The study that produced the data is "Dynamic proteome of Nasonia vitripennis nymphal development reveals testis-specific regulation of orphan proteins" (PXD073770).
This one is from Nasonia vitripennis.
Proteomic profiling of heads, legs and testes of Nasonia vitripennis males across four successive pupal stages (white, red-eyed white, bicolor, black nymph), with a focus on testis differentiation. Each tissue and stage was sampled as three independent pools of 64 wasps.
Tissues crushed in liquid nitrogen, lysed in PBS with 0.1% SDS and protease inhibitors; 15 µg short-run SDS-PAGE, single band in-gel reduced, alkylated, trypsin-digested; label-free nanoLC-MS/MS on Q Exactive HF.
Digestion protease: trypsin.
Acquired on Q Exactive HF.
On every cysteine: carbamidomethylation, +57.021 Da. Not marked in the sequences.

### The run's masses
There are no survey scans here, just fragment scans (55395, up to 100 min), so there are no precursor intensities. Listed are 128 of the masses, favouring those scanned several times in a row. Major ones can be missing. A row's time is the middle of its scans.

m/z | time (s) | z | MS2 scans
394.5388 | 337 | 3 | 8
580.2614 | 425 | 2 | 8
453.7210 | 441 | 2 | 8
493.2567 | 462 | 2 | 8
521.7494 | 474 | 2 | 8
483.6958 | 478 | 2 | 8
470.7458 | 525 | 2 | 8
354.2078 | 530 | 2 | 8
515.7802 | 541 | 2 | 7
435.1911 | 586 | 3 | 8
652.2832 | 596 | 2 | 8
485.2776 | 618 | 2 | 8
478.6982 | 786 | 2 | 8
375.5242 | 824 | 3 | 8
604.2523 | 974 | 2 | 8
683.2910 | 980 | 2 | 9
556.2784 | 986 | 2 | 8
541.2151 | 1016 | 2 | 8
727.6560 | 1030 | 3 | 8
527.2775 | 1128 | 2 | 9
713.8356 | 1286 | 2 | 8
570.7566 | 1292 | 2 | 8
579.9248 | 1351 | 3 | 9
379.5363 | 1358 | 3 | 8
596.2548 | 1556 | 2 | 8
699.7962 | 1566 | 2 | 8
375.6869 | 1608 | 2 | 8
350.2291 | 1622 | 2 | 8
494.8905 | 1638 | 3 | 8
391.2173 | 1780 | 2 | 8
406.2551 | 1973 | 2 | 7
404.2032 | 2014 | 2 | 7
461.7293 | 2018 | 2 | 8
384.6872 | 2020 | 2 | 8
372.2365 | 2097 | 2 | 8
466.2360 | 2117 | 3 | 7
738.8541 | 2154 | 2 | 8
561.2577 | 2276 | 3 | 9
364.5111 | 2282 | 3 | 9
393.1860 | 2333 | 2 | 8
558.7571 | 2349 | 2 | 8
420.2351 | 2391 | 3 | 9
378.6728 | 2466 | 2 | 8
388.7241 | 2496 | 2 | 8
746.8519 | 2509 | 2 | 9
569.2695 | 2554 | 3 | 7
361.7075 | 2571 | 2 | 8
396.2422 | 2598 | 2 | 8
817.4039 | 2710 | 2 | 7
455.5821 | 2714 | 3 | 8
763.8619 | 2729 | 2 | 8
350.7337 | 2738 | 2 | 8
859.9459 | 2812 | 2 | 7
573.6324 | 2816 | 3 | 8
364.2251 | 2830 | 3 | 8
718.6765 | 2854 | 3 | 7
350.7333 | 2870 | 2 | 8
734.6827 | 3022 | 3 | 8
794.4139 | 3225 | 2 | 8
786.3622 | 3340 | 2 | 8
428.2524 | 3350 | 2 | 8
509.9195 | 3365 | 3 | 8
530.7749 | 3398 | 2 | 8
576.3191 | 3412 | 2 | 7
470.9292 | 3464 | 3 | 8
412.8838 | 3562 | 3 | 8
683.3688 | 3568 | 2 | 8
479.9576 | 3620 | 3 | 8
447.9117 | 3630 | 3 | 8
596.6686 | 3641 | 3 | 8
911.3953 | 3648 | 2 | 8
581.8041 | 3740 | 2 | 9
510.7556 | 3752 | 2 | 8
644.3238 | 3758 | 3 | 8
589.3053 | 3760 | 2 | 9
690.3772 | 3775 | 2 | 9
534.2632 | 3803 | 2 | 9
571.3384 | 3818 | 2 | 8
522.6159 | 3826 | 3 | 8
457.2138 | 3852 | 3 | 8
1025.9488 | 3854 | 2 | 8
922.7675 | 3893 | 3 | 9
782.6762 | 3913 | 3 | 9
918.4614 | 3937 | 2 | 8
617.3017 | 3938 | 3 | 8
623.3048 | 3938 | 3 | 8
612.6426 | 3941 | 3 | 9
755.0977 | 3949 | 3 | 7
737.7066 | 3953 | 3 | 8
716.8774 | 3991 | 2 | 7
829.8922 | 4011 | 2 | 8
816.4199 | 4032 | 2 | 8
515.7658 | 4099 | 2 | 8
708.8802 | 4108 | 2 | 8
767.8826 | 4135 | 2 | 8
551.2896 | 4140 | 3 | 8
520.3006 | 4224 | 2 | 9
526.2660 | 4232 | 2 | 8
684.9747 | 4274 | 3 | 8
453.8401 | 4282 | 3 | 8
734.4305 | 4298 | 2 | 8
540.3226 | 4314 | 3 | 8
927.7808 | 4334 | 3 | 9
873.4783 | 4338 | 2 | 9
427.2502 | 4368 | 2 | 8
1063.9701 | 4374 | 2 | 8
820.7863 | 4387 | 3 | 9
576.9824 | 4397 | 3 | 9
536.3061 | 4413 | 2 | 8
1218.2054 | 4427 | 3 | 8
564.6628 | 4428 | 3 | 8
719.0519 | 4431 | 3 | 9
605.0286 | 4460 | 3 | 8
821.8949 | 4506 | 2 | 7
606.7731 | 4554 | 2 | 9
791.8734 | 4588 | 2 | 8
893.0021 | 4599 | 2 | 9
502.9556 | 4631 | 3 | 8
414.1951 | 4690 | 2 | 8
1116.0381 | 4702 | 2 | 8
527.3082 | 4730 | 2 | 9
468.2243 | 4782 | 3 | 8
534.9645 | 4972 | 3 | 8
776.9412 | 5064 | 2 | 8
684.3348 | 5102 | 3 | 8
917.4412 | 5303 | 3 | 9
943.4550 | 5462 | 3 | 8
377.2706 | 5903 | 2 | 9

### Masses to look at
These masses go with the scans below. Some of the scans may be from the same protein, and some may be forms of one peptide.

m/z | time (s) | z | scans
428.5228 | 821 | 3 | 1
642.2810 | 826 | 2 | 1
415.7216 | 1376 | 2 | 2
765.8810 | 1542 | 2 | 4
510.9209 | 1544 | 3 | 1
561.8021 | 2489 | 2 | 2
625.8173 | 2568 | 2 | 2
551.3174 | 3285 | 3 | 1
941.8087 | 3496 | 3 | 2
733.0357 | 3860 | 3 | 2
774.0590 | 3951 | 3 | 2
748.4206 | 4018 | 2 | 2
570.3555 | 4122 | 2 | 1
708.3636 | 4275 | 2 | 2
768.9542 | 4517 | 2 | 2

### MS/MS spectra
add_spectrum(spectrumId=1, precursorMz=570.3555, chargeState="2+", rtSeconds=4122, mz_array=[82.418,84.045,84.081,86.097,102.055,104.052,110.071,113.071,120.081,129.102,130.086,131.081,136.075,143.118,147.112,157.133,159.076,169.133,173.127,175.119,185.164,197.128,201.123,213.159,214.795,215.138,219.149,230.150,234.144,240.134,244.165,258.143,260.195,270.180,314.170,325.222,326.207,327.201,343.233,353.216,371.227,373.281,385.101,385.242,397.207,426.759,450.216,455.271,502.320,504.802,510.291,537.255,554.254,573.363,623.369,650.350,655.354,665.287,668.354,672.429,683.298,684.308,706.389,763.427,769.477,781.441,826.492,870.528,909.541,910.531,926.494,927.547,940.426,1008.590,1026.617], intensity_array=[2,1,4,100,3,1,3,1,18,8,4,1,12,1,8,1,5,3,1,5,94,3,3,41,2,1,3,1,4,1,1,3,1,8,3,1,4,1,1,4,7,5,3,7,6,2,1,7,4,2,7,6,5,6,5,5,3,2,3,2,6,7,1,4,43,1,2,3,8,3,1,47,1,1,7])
Proposed peptide: IVGTPVAELLK
Estimated confidence: firm, 99%
Marked peaks: 147.112 (y1) | 260.195 (y2) | 373.281 (y3) | 502.320 (y4) | 573.363 (y5) | 672.429 (y6) | 769.477 (y7) | 385.242 (y7(2+)) | 870.528 (y8) | 927.547 (y9) | 1026.617 (y10) | 213.159 (b2) | 270.180 (b3) | 371.227 (b4) | 129.102 (y1-18) | 130.086 (y1-17) | 426.759 (y8-18(2+)) | 909.541 (y9-18) | 455.271 (y9-18(2+)) | 504.802 (y10-18(2+)) | 353.216 (b4-18) | 185.164 (a2) | 343.233 (a4) | 131.081 (internal GT-28) | 159.076 (internal GT) | 169.133 (internal PV-28) | 197.128 (internal PV) | 240.134 (internal VGT-18) | 258.143 (internal VGT) | 314.170 (internal AEL) | 397.207 (internal PVAE) | 510.291 (internal PVAEL) | 623.369 (internal PVAELL) | 84.045 (imm(E-18)) | 84.081 (imm(K-17)) | 86.097 (imm(L/I)) | 102.055 (imm(E))

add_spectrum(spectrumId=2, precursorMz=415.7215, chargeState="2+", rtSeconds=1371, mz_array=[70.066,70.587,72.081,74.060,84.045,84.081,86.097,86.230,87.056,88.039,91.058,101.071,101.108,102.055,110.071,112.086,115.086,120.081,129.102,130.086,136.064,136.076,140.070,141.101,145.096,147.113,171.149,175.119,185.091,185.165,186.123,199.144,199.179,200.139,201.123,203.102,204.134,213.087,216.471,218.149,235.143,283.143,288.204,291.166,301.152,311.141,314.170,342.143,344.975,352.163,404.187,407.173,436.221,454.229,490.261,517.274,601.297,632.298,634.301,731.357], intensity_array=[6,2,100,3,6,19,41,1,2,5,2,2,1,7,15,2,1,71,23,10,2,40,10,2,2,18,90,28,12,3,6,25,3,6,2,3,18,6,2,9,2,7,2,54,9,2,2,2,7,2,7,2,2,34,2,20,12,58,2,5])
Proposed peptide: VVDLNDR
Estimated confidence: firm, 99%
Marked peaks: 175.119 (y1) | 404.187 (y3) | 517.274 (y4) | 632.298 (y5) | 199.144 (b2) | 314.170 (b3) | 171.149 (a2) | 72.081 (imm(V)) | 86.097 (imm(L/I)) | 87.056 (imm(N)) | 88.039 (imm(D)) | 112.086 (imm(R-17))

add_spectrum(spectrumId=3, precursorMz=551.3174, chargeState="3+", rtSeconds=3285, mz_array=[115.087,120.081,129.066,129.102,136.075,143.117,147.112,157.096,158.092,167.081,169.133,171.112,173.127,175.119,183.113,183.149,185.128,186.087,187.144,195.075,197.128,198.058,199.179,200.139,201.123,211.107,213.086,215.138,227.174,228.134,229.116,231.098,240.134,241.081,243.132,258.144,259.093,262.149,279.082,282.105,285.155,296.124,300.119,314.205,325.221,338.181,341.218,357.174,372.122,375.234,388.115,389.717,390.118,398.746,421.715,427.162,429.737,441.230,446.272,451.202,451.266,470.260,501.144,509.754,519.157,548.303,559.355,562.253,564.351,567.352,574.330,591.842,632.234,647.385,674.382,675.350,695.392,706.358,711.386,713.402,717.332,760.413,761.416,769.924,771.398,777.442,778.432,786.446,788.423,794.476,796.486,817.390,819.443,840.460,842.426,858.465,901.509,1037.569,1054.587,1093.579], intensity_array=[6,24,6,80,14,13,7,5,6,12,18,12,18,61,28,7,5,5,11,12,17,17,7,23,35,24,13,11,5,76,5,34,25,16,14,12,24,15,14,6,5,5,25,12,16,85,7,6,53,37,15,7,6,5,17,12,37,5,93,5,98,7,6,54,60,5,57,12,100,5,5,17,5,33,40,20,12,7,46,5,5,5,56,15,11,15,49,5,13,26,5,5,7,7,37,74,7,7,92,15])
Proposed peptide: LNLEKPVPSDIAISR
Estimated confidence: firm, 99%
Marked peaks: 175.119 (y1) | 262.149 (y2) | 375.234 (y3) | 446.272 (y4) | 559.355 (y5) | 674.382 (y6) | 761.416 (y7) | 858.465 (y8) | 429.737 (y8(2+)) | 1054.587 (y10) | 591.842 (y11(2+)) | 769.924 (y14(2+)) | 228.134 (b2) | 341.218 (b3) | 470.260 (b4) | 794.476 (b7) | 1093.579 (b10) | 158.092 (y1-17) | 840.460 (y8-18) | 1037.569 (y10-17) | 211.107 (b2-17) | 777.442 (b7-17) | 200.139 (a2) | 282.105 (internal PSD-18) | 300.119 (internal PSD) | 325.221 (internal KPV) | 357.174 (internal NLE)
Probable co-eluting peptide: EEMM(+15.99)LLYR, 2+, precursor 550.76. Ions: 259.093 (b2) | 338.181 (y2) | 451.266 (y3) | 564.351 (y4) | 711.386 (y5) | 842.426 (y6)

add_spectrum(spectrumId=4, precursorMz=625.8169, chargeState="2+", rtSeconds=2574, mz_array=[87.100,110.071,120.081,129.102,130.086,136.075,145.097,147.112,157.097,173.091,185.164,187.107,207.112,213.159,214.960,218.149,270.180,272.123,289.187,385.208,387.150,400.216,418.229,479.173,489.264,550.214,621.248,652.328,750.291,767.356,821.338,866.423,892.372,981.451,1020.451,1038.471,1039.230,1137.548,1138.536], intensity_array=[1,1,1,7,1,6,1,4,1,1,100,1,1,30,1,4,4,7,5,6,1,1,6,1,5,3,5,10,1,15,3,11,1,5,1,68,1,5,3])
Proposed peptide: LVGDVDYAEAAK
Estimated confidence: firm, 99%
Marked peaks: 147.112 (y1) | 218.149 (y2) | 289.187 (y3) | 418.229 (y4) | 489.264 (y5) | 652.328 (y6) | 767.356 (y7) | 866.423 (y8) | 981.451 (y9) | 1038.471 (y10) | 1137.548 (y11) | 213.159 (b2) | 270.180 (b3) | 385.208 (b4) | 129.102 (y1-18) | 130.086 (y1-17) | 400.216 (y4-18) | 1020.451 (y10-18) | 185.164 (a2) | 157.097 (internal VG) | 272.123 (internal VGD) | 387.150 (internal GDVD) | 479.173 (internal DYAE) | 136.075 (imm(Y))

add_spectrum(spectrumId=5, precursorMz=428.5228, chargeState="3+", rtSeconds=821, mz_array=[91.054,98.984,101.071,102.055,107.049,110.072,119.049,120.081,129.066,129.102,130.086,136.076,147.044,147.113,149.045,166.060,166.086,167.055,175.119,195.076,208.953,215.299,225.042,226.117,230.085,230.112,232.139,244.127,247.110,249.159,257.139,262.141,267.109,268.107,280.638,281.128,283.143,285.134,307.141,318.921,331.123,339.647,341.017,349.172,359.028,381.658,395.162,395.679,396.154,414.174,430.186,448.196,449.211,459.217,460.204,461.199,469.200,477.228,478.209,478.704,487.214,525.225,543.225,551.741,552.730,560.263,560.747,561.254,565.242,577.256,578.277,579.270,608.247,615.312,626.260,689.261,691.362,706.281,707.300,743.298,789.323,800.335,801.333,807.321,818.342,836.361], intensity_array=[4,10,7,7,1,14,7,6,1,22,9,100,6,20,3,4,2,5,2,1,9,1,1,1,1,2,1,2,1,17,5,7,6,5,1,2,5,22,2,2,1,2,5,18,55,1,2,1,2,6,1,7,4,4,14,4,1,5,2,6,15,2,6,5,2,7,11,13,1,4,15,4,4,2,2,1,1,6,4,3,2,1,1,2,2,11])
Proposed peptide: YFHEETQSDK
Estimated confidence: firm, 99%
Marked peaks: 147.113 (y1) | 262.141 (y2) | 349.172 (y3) | 477.228 (y4) | 578.277 (y5) | 836.361 (y7) | 487.214 (y8(2+)) | 560.747 (y9(2+)) | 448.196 (b3) | 706.281 (b5) | 807.321 (b6) | 129.102 (y1-18) | 130.086 (y1-17) | 244.127 (y2-18) | 166.086 (y3-18(2+)) | 459.217 (y4-18) | 460.204 (y4-17) | 230.112 (y4-18(2+)) | 560.263 (y5-18) | 561.254 (y5-17) | 280.638 (y5-18(2+)) | 281.128 (y5-17(2+)) | 478.209 (y8-18(2+)) | 478.704 (y8-17(2+)) | 551.741 (y9-18(2+)) | 430.186 (b3-18) | 789.323 (b6-18) | 395.162 (b6-18(2+)) | 283.143 (a2) | 257.139 (internal FH-28) | 267.109 (internal HE) | 285.134 (internal FH) | 331.123 (internal QSD) | 414.174 (internal FHE) | 101.071 (imm(Q)) | 102.055 (imm(E)) | 110.072 (imm(H)) | 120.081 (imm(F)) | 136.076 (imm(Y))

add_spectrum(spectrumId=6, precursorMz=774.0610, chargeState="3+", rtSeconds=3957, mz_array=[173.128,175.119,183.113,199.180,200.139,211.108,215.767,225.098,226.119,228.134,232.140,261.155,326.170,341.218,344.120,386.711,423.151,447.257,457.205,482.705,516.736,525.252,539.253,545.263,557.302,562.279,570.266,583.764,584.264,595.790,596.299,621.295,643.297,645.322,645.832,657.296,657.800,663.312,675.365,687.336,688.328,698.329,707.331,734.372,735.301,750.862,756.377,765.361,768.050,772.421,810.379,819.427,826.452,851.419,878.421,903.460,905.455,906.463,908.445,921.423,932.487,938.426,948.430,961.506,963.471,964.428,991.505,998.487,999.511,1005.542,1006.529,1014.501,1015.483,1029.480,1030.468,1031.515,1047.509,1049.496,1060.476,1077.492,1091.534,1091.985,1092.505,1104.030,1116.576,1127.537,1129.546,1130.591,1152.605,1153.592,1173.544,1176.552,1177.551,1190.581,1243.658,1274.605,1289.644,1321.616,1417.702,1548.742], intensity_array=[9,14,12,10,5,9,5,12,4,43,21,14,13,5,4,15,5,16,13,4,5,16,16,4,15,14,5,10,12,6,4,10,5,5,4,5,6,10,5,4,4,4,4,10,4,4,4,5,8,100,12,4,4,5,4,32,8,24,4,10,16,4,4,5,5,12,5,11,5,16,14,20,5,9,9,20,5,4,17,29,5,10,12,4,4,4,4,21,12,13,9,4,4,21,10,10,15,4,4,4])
Proposed peptide: LNNDPDTHGIIVQMPLDSVNK
Estimated confidence: firm, 99%
Marked peaks: 261.155 (y2) | 447.257 (y4) | 562.279 (y5) | 675.365 (y6) | 772.421 (y7) | 386.711 (y7(2+)) | 903.460 (y8) | 1031.515 (y9) | 1130.591 (y10) | 1243.658 (y11) | 826.452 (y15(2+)) | 932.487 (y17(2+)) | 1104.030 (y20(2+)) | 228.134 (b2) | 457.205 (b4) | 964.428 (b9) | 482.705 (b9(2+)) | 1077.492 (b10) | 539.253 (b10(2+)) | 1190.581 (b11) | 595.790 (b11(2+)) | 1289.644 (b12) | 645.322 (b12(2+)) | 1417.702 (b13) | 1548.742 (b14) | 545.263 (y5-17) | 1014.501 (y9-17) | 211.108 (b2-17) | 1060.476 (b10-17) | 1173.544 (b11-17) | 200.139 (a2) | 1049.496 (a10) | 768.050 (precursor-18(3+)) | 326.170 (internal PLD) | 341.218 (internal IVQ) | 344.120 (internal NND) | 621.295 (internal PDTHGI)

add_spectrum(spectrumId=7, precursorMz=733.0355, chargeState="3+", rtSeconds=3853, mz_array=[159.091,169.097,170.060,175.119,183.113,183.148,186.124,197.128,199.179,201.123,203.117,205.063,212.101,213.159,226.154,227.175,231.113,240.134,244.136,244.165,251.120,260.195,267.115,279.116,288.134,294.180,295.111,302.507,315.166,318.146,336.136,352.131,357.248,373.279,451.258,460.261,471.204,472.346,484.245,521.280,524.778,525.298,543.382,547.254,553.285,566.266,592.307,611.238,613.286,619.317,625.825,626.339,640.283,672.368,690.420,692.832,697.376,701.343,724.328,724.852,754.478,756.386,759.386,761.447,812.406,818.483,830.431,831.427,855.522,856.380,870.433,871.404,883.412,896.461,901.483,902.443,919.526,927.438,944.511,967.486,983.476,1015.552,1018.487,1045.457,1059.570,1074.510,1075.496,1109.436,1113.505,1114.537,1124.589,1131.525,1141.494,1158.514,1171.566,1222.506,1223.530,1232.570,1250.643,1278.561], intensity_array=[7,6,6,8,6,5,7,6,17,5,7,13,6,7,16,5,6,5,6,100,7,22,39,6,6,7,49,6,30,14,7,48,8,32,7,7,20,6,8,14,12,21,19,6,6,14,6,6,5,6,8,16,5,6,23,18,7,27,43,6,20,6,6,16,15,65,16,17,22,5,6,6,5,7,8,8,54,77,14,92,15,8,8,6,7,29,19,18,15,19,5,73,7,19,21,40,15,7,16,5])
Proposed peptide: KGEPLTADDFGM(+15.99)TGAM(+15.99)AVLLK
Estimated confidence: firm, 99%
Marked peaks: 260.195 (y2) | 373.279 (y3) | 472.346 (y4) | 543.382 (y5) | 690.420 (y6) | 761.447 (y7) | 818.483 (y8) | 919.526 (y9) | 460.261 (y9(2+)) | 186.124 (b2) | 315.166 (b3) | 525.298 (b5) | 626.339 (b6) | 697.376 (b7) | 812.406 (b8) | 927.438 (b9) | 1074.510 (b10) | 1131.525 (b11) | 566.266 (b11(2+)) | 1278.561 (b12) | 754.478 (y8-64) | 855.522 (y9-64) | 451.258 (y9-18(2+)) | 524.778 (y10-18(2+)) | 553.285 (y11-18(2+)) | 169.097 (b2-17) | 1113.505 (b11-18) | 318.146 (internal M(+15.99)AV)
Probable co-eluting peptide: M(+15.99)FGFPNHMMLPK, 2+, precursor 733.34. Ions: 244.165 (y2) | 295.111 (b2) | 352.131 (b3) | 357.248 (y3) | 756.386 (y6) | 870.433 (y7) | 967.486 (y8) | 1109.436 (b9) | 1171.566 (y10) | 1222.506 (b10)

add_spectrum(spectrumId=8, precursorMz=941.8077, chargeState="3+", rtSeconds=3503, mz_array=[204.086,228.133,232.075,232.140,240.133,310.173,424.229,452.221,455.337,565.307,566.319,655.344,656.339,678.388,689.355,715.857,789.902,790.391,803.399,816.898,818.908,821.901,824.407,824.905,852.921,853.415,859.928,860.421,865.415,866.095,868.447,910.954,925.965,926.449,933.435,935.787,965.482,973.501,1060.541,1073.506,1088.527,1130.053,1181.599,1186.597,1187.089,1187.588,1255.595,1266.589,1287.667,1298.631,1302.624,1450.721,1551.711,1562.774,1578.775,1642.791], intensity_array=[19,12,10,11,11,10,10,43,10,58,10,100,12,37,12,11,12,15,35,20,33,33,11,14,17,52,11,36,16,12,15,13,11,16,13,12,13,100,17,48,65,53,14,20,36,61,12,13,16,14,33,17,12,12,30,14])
Proposed peptide: INSHLITDTVSPDKDVDGLNTINEGR
Estimated confidence: firm, 99%
Marked peaks: 232.140 (y2) | 689.355 (y6) | 803.399 (y7) | 973.501 (y9) | 1088.527 (y10) | 1187.588 (y11) | 1302.624 (y12) | 715.857 (y13(2+)) | 1642.791 (y15) | 821.901 (y15(2+)) | 865.415 (y16(2+)) | 965.482 (y18(2+)) | 1073.506 (y20(2+)) | 1130.053 (y21(2+)) | 1186.597 (y22(2+)) | 1298.631 (y24(2+)) | 866.095 (y24(3+)) | 228.133 (b2) | 452.221 (b4) | 565.307 (b5) | 678.388 (b6) | 1181.599 (b11) | 818.908 (b15(2+)) | 868.447 (b16(2+)) | 925.965 (b17(2+)) | 859.928 (b16-17(2+)) | 424.229 (a4) | 935.787 (precursor-18(3+)) | 1187.089 (y22(2+)+i)

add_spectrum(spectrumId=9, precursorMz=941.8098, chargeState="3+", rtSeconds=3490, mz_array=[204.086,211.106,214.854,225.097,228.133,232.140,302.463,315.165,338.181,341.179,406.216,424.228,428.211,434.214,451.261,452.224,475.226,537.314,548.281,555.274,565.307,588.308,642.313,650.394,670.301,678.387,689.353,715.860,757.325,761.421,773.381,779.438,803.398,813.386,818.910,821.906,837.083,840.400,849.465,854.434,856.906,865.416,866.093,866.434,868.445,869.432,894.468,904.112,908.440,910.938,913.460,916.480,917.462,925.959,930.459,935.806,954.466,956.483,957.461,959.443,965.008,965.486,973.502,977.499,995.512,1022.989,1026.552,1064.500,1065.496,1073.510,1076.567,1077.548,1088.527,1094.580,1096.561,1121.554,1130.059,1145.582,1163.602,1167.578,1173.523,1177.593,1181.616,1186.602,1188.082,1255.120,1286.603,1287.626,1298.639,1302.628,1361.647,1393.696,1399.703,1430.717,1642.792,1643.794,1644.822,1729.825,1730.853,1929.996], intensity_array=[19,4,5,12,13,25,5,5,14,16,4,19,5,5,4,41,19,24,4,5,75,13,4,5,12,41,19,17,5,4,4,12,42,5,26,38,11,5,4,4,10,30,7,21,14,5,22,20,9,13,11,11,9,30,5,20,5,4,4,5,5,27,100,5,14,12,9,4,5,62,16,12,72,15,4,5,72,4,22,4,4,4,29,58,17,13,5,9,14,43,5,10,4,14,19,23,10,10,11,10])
The same precursor as scan 8 and at about the same time. The peaks in common include that scan's y15(2+), y16(2+), y18(2+), y20(2+), y21(2+), y22(2+), y24(2+) and y24(3+).
Proposed peptide: INSHLITDTVSPDKDVDGLNTINEGR
Estimated confidence: firm, 99%
Marked peaks: 232.140 (y2) | 475.226 (y4) | 588.308 (y5) | 689.353 (y6) | 803.398 (y7) | 916.480 (y8) | 973.502 (y9) | 1088.527 (y10) | 1302.628 (y12) | 1430.717 (y13) | 715.860 (y13(2+)) | 773.381 (y14(2+)) | 1642.792 (y15) | 821.906 (y15(2+)) | 1729.825 (y16) | 865.416 (y16(2+)) | 965.486 (y18(2+)) | 1022.989 (y19(2+)) | 1073.510 (y20(2+)) | 1130.059 (y21(2+)) | 1186.602 (y22(2+)) | 1255.120 (y23(2+)) | 837.083 (y23(3+)) | 1298.639 (y24(2+)) | 866.093 (y24(3+)) | 904.112 (y25(3+)) | 228.133 (b2) | 315.165 (b3) | 452.224 (b4) | 565.307 (b5) | 678.387 (b6) | 779.438 (b7) | 894.468 (b8) | 995.512 (b9) | 1094.580 (b10) | 1181.616 (b11) | 1393.696 (b13) | 818.910 (b15(2+)) | 868.445 (b16(2+)) | 925.959 (b17(2+)) | 954.466 (b18(2+)) | 956.483 (y9-17) | 813.386 (y15-17(2+)) | 856.906 (y16-17(2+)) | 1064.500 (y20-18(2+)) | 1121.554 (y21-17(2+)) | 1177.593 (y22-18(2+)) | 211.106 (b2-17) | 434.214 (b4-18) | 548.281 (b5-17) | 761.421 (b7-18) | 977.499 (b9-18) | 1076.567 (b10-18) | 1077.548 (b10-17) | 1163.602 (b11-18) | 1287.626 (b24-18(2+)) | 424.228 (a4) | 537.314 (a5) | 650.394 (a6) | 935.806 (precursor-18(3+)) | 225.097 (internal SH) | 338.181 (internal SHL) | 341.179 (internal PDK) | 428.211 (internal SPDK) | 555.274 (internal PDKDV) | 670.301 (internal PDKDVD) | 866.434 (y24(3+)+i) | 1643.794 (y15+i)

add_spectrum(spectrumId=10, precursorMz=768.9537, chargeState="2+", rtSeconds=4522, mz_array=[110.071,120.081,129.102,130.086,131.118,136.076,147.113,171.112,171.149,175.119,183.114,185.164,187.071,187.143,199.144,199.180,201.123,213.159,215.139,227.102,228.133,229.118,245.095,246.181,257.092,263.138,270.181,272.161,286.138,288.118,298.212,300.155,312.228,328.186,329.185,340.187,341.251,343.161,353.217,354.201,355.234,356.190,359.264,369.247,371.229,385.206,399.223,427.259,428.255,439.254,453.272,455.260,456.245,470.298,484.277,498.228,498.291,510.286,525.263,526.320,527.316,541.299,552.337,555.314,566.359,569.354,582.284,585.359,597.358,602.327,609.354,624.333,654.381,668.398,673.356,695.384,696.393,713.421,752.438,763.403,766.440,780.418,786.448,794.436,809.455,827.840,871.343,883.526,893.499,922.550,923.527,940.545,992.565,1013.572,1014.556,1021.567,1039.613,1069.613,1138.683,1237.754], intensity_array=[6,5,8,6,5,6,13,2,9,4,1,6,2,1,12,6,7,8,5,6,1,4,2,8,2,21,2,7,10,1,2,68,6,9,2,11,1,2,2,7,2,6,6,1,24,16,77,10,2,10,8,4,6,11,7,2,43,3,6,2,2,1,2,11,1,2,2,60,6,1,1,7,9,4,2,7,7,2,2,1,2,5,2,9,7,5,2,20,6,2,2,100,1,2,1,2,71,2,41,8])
Proposed peptide: ADIVVVGIGQPELVK
Estimated confidence: firm, 99%
Marked peaks: 147.113 (y1) | 246.181 (y2) | 359.264 (y3) | 585.359 (y5) | 713.421 (y6) | 883.526 (y8) | 940.545 (y9) | 1039.613 (y10) | 1138.683 (y11) | 1237.754 (y12) | 187.071 (b2) | 300.155 (b3) | 399.223 (b4) | 498.291 (b5) | 597.358 (b6) | 654.381 (b7) | 129.102 (y1-18) | 130.086 (y1-17) | 341.251 (y3-18) | 470.298 (y4-18) | 696.393 (y6-17) | 272.161 (a3) | 371.229 (a4) | 171.112 (internal GI) | 171.149 (internal VV-28) | 185.164 (internal IV-28) | 199.144 (internal VV) | 201.123 (internal DI-28) | 213.159 (internal IV) | 227.102 (internal PE) | 228.133 (internal GIG) | 229.118 (internal DI) | 270.181 (internal VGI) | 298.212 (internal VVV) | 312.228 (internal IVV) | 328.186 (internal DIV) | 340.187 (internal PEL) | 355.234 (internal VVVG) | 356.190 (internal GIGQ) | 369.247 (internal VVGI) | 439.254 (internal PELV)

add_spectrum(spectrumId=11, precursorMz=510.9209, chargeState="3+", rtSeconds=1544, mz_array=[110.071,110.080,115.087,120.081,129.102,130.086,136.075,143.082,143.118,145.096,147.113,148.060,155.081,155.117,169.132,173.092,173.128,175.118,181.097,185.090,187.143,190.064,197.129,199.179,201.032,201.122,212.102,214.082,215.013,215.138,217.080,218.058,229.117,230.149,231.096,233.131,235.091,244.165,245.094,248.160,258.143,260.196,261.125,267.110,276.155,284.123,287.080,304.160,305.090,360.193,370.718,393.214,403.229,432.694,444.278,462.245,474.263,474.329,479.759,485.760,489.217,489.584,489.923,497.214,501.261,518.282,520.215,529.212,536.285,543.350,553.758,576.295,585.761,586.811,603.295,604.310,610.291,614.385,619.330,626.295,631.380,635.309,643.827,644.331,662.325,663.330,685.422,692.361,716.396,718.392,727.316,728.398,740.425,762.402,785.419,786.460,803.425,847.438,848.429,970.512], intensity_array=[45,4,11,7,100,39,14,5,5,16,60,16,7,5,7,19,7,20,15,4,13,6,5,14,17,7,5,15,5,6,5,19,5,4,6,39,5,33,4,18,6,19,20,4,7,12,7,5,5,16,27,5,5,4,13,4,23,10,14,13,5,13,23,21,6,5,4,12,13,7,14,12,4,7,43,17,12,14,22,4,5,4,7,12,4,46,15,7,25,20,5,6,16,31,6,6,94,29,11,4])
Proposed peptide: M(+15.99)PNTTTEHELLTK
Estimated confidence: firm, 99%
Marked peaks: 147.113 (y1) | 248.160 (y2) | 474.329 (y4) | 740.425 (y6) | 370.718 (y6(2+)) | 970.512 (y8) | 485.760 (y8(2+)) | 536.285 (y9(2+)) | 586.811 (y10(2+)) | 643.827 (y11(2+)) | 692.361 (y12(2+)) | 245.094 (b2) | 529.212 (b9(2+)) | 585.761 (b10(2+)) | 129.102 (y1-18) | 130.086 (y1-17) | 230.149 (y2-18) | 635.309 (y11-17(2+)) | 181.097 (b2-64) | 520.215 (b9-18(2+)) | 489.584 (precursor-64(3+)) | 110.071 (imm(H))
Probable co-eluting peptide: GKKEDSPTAAVSLPK, 3+, precursor 509.95. Ions: 244.165 (y2) | 444.278 (y4) | 543.350 (y5) | 614.385 (y6) | 685.422 (y7)

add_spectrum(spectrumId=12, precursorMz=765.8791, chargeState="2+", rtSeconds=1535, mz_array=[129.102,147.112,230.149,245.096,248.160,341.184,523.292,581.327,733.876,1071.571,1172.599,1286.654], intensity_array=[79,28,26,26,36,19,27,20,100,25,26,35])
Same neutral mass as scan 11, in a different charge state and at about the same time. Recurring here: scan 11's b2, y1 and y2.
Proposed peptide: M(+15.99)PNTTTEHELLTK
Estimated confidence: good, 90%
Marked peaks: 147.112 (y1) | 248.160 (y2) | 1071.571 (y9) | 1172.599 (y10) | 1286.654 (y11) | 245.096 (b2) | 129.102 (y1-18) | 230.149 (y2-18) | 733.876 (precursor-64(2+))

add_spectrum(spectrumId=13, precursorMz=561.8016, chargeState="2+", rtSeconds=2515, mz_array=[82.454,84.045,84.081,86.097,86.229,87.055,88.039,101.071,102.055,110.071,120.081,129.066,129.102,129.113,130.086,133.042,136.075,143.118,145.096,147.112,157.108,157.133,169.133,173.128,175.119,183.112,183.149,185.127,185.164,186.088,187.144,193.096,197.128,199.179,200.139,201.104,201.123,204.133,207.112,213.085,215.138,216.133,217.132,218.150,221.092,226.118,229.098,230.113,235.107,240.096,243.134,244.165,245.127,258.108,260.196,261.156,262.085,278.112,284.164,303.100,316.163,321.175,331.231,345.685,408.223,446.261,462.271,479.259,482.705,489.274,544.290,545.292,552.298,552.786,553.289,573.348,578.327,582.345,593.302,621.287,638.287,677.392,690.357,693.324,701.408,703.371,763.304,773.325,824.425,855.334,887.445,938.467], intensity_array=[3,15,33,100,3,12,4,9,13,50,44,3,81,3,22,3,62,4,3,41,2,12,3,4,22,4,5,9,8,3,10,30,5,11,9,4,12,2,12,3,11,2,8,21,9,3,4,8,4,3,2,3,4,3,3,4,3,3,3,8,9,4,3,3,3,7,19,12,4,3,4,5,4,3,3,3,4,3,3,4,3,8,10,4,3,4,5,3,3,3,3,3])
Proposed peptide: LANM(+15.99)VVAFNK
Estimated confidence: firm, 99%
Marked peaks: 147.112 (y1) | 261.156 (y2) | 408.223 (y3) | 479.259 (y4) | 578.327 (y5) | 677.392 (y6) | 824.425 (y7) | 938.467 (y8) | 185.127 (b2) | 129.102 (y1-18) | 130.086 (y1-17) | 157.133 (a2) | 552.786 (precursor-18(2+)) | 553.289 (precursor-17(2+)) | 84.081 (imm(K-17)) | 86.097 (imm(L/I)) | 87.055 (imm(N)) | 120.081 (imm(F))
Probable co-eluting peptide: GYGYHGYGHPMPFAK, 3+, precursor 561.26. Ions: 218.150 (y2) | 221.092 (b2) | 278.112 (b3) | 462.271 (y4) | 690.357 (y6) | 855.334 (b8)

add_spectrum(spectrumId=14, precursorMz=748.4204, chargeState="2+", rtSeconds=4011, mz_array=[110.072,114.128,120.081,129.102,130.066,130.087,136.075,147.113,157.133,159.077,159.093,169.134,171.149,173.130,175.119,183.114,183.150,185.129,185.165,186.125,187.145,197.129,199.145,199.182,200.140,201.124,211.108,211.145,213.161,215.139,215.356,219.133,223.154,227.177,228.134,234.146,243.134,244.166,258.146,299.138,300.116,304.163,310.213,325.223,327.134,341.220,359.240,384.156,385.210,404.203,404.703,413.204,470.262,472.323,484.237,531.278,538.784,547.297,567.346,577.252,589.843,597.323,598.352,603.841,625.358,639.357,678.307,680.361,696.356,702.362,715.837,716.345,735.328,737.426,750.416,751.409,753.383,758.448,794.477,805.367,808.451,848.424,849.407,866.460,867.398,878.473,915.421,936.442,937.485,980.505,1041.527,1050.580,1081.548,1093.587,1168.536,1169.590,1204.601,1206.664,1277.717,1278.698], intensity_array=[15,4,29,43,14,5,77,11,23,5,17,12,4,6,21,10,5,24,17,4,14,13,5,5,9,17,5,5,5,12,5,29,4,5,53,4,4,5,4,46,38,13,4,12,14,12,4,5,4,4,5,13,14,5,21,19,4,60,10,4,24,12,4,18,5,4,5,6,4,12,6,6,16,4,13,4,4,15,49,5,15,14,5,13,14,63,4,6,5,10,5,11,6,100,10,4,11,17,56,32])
Against scan 3, the neutral mass is about 156.10 Da lighter. Recurring here: that scan's b2, b3, b4, b7 and b10. Moved by the same mass: scan 3's y3 to 219.133 (y2 here), y8 to 702.362 (y7 here).
Proposed peptide: LNLEKPVPSDIAIS
Estimated confidence: firm, 99%
Marked peaks: 219.133 (y2) | 702.362 (y7) | 228.134 (b2) | 341.220 (b3) | 470.262 (b4) | 598.352 (b5) | 794.477 (b7) | 1093.587 (b10) | 547.297 (b10(2+)) | 1206.664 (b11) | 603.841 (b11(2+)) | 1277.717 (b12) | 639.357 (b12(2+)) | 201.124 (y2-18) | 211.108 (b2-17) | 538.784 (b10-17(2+)) | 200.140 (a2) | 300.116 (internal PSD) | 325.223 (internal KPV) | 413.204 (internal PSDI) | 484.237 (internal PSDIA) | 597.323 (internal PSDIAI)

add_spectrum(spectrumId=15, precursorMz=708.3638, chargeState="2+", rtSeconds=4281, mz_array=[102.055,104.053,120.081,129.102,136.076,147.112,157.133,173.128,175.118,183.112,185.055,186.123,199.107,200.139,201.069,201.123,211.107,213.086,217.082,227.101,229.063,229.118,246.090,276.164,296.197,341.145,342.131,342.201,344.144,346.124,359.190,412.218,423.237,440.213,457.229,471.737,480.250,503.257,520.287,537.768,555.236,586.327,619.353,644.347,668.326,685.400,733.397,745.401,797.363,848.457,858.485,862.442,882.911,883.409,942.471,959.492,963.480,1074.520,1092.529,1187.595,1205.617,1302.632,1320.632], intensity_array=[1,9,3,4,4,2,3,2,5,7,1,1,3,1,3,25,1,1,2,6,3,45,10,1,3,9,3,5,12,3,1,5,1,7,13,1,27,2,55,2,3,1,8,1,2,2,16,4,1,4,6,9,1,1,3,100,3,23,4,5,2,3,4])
Proposed peptide: LDIDPENVPFTR
Estimated confidence: firm, 99%
Marked peaks: 175.118 (y1) | 276.164 (y2) | 423.237 (y3) | 520.287 (y4) | 619.353 (y5) | 733.397 (y6) | 862.442 (y7) | 959.492 (y8) | 480.250 (y8(2+)) | 1074.520 (y9) | 537.768 (y9(2+)) | 1187.595 (y10) | 1302.632 (y11) | 229.118 (b2) | 342.201 (b3) | 457.229 (b4) | 797.363 (b7) | 503.257 (y4-17) | 942.471 (y8-17) | 471.737 (y8-17(2+)) | 211.107 (b2-18) | 201.123 (a2) | 199.107 (internal PE-28) | 213.086 (internal DP) | 227.101 (internal PE) | 341.145 (internal PEN) | 342.131 (internal DPE) | 344.144 (internal DID) | 440.213 (internal PENV) | 102.055 (imm(E)) | 120.081 (imm(F))

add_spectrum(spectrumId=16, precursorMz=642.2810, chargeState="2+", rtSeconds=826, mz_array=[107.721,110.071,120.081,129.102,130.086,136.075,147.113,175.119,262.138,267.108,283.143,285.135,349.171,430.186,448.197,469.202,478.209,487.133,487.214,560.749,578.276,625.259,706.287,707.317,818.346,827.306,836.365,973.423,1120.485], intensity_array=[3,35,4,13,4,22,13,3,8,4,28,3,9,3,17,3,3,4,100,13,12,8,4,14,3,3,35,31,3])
The same neutral mass as scan 5, in a different charge state and at about the same time. Shared peaks include scan 5's b5, y1, y2, y3, y5, y7, y8(2+) and y9(2+).
Proposed peptide: YFHEETQSDK
Estimated confidence: firm, 99%
Marked peaks: 147.113 (y1) | 262.138 (y2) | 349.171 (y3) | 578.276 (y5) | 707.317 (y6) | 836.365 (y7) | 973.423 (y8) | 487.214 (y8(2+)) | 1120.485 (y9) | 560.749 (y9(2+)) | 448.197 (b3) | 706.287 (b5) | 129.102 (y1-18) | 130.086 (y1-17) | 818.346 (y7-18) | 478.209 (y8-18(2+)) | 430.186 (b3-18) | 283.143 (a2) | 267.108 (internal HE) | 285.135 (internal FH) | 110.071 (imm(H)) | 120.081 (imm(F)) | 136.075 (imm(Y))

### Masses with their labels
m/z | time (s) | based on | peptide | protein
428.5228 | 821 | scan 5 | YFHEETQSDK | C-1-tetrahydrofolate synthase, cytoplasmic (A0A7M7QCK2)
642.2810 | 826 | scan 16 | YFHEETQSDK | C-1-tetrahydrofolate synthase, cytoplasmic (A0A7M7QCK2)
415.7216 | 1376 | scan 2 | VVDLNDR | C-1-tetrahydrofolate synthase, cytoplasmic (A0A7M7QCK2)
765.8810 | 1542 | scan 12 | M(+15.99)PNTTTEHELLTK | C-1-tetrahydrofolate synthase, cytoplasmic (A0A7M7QCK2)
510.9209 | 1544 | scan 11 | M(+15.99)PNTTTEHELLTK | C-1-tetrahydrofolate synthase, cytoplasmic (A0A7M7QCK2)
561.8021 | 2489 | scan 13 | LANM(+15.99)VVAFNK | C-1-tetrahydrofolate synthase, cytoplasmic (A0A7M7QCK2)
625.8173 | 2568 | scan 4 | LVGDVDYAEAAK | C-1-tetrahydrofolate synthase, cytoplasmic (A0A7M7QCK2)
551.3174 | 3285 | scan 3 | LNLEKPVPSDIAISR | C-1-tetrahydrofolate synthase, cytoplasmic (A0A7M7QCK2)
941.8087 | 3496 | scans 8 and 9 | INSHLITDTVSPDKDVDGLNTINEGR | C-1-tetrahydrofolate synthase, cytoplasmic (A0A7M7QCK2)
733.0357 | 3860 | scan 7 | KGEPLTADDFGM(+15.99)TGAM(+15.99)AVLLK | C-1-tetrahydrofolate synthase, cytoplasmic (A0A7M7QCK2)
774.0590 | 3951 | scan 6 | LNNDPDTHGIIVQMPLDSVNK | C-1-tetrahydrofolate synthase, cytoplasmic (A0A7M7QCK2)
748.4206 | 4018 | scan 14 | LNLEKPVPSDIAIS | C-1-tetrahydrofolate synthase, cytoplasmic (A0A7M7QCK2)
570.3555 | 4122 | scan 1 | IVGTPVAELLK | C-1-tetrahydrofolate synthase, cytoplasmic (A0A7M7QCK2)
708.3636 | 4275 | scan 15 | LDIDPENVPFTR | C-1-tetrahydrofolate synthase, cytoplasmic (A0A7M7QCK2)
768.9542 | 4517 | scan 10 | ADIVVVGIGQPELVK | C-1-tetrahydrofolate synthase, cytoplasmic (A0A7M7QCK2)

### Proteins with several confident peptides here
- Scans 1, 2, 3, 4, 5, 6, 7, 8, 9, 10, 11, 12, 13, 14, 15 and 16: 13 peptides of C-1-tetrahydrofolate synthase, cytoplasmic (A0A7M7QCK2). These scans cover residues 89-101, 105-151, 192-202, 225-239, 268-279, 326-340, 480-489, 537-555 and 602-632 of its 951 residues.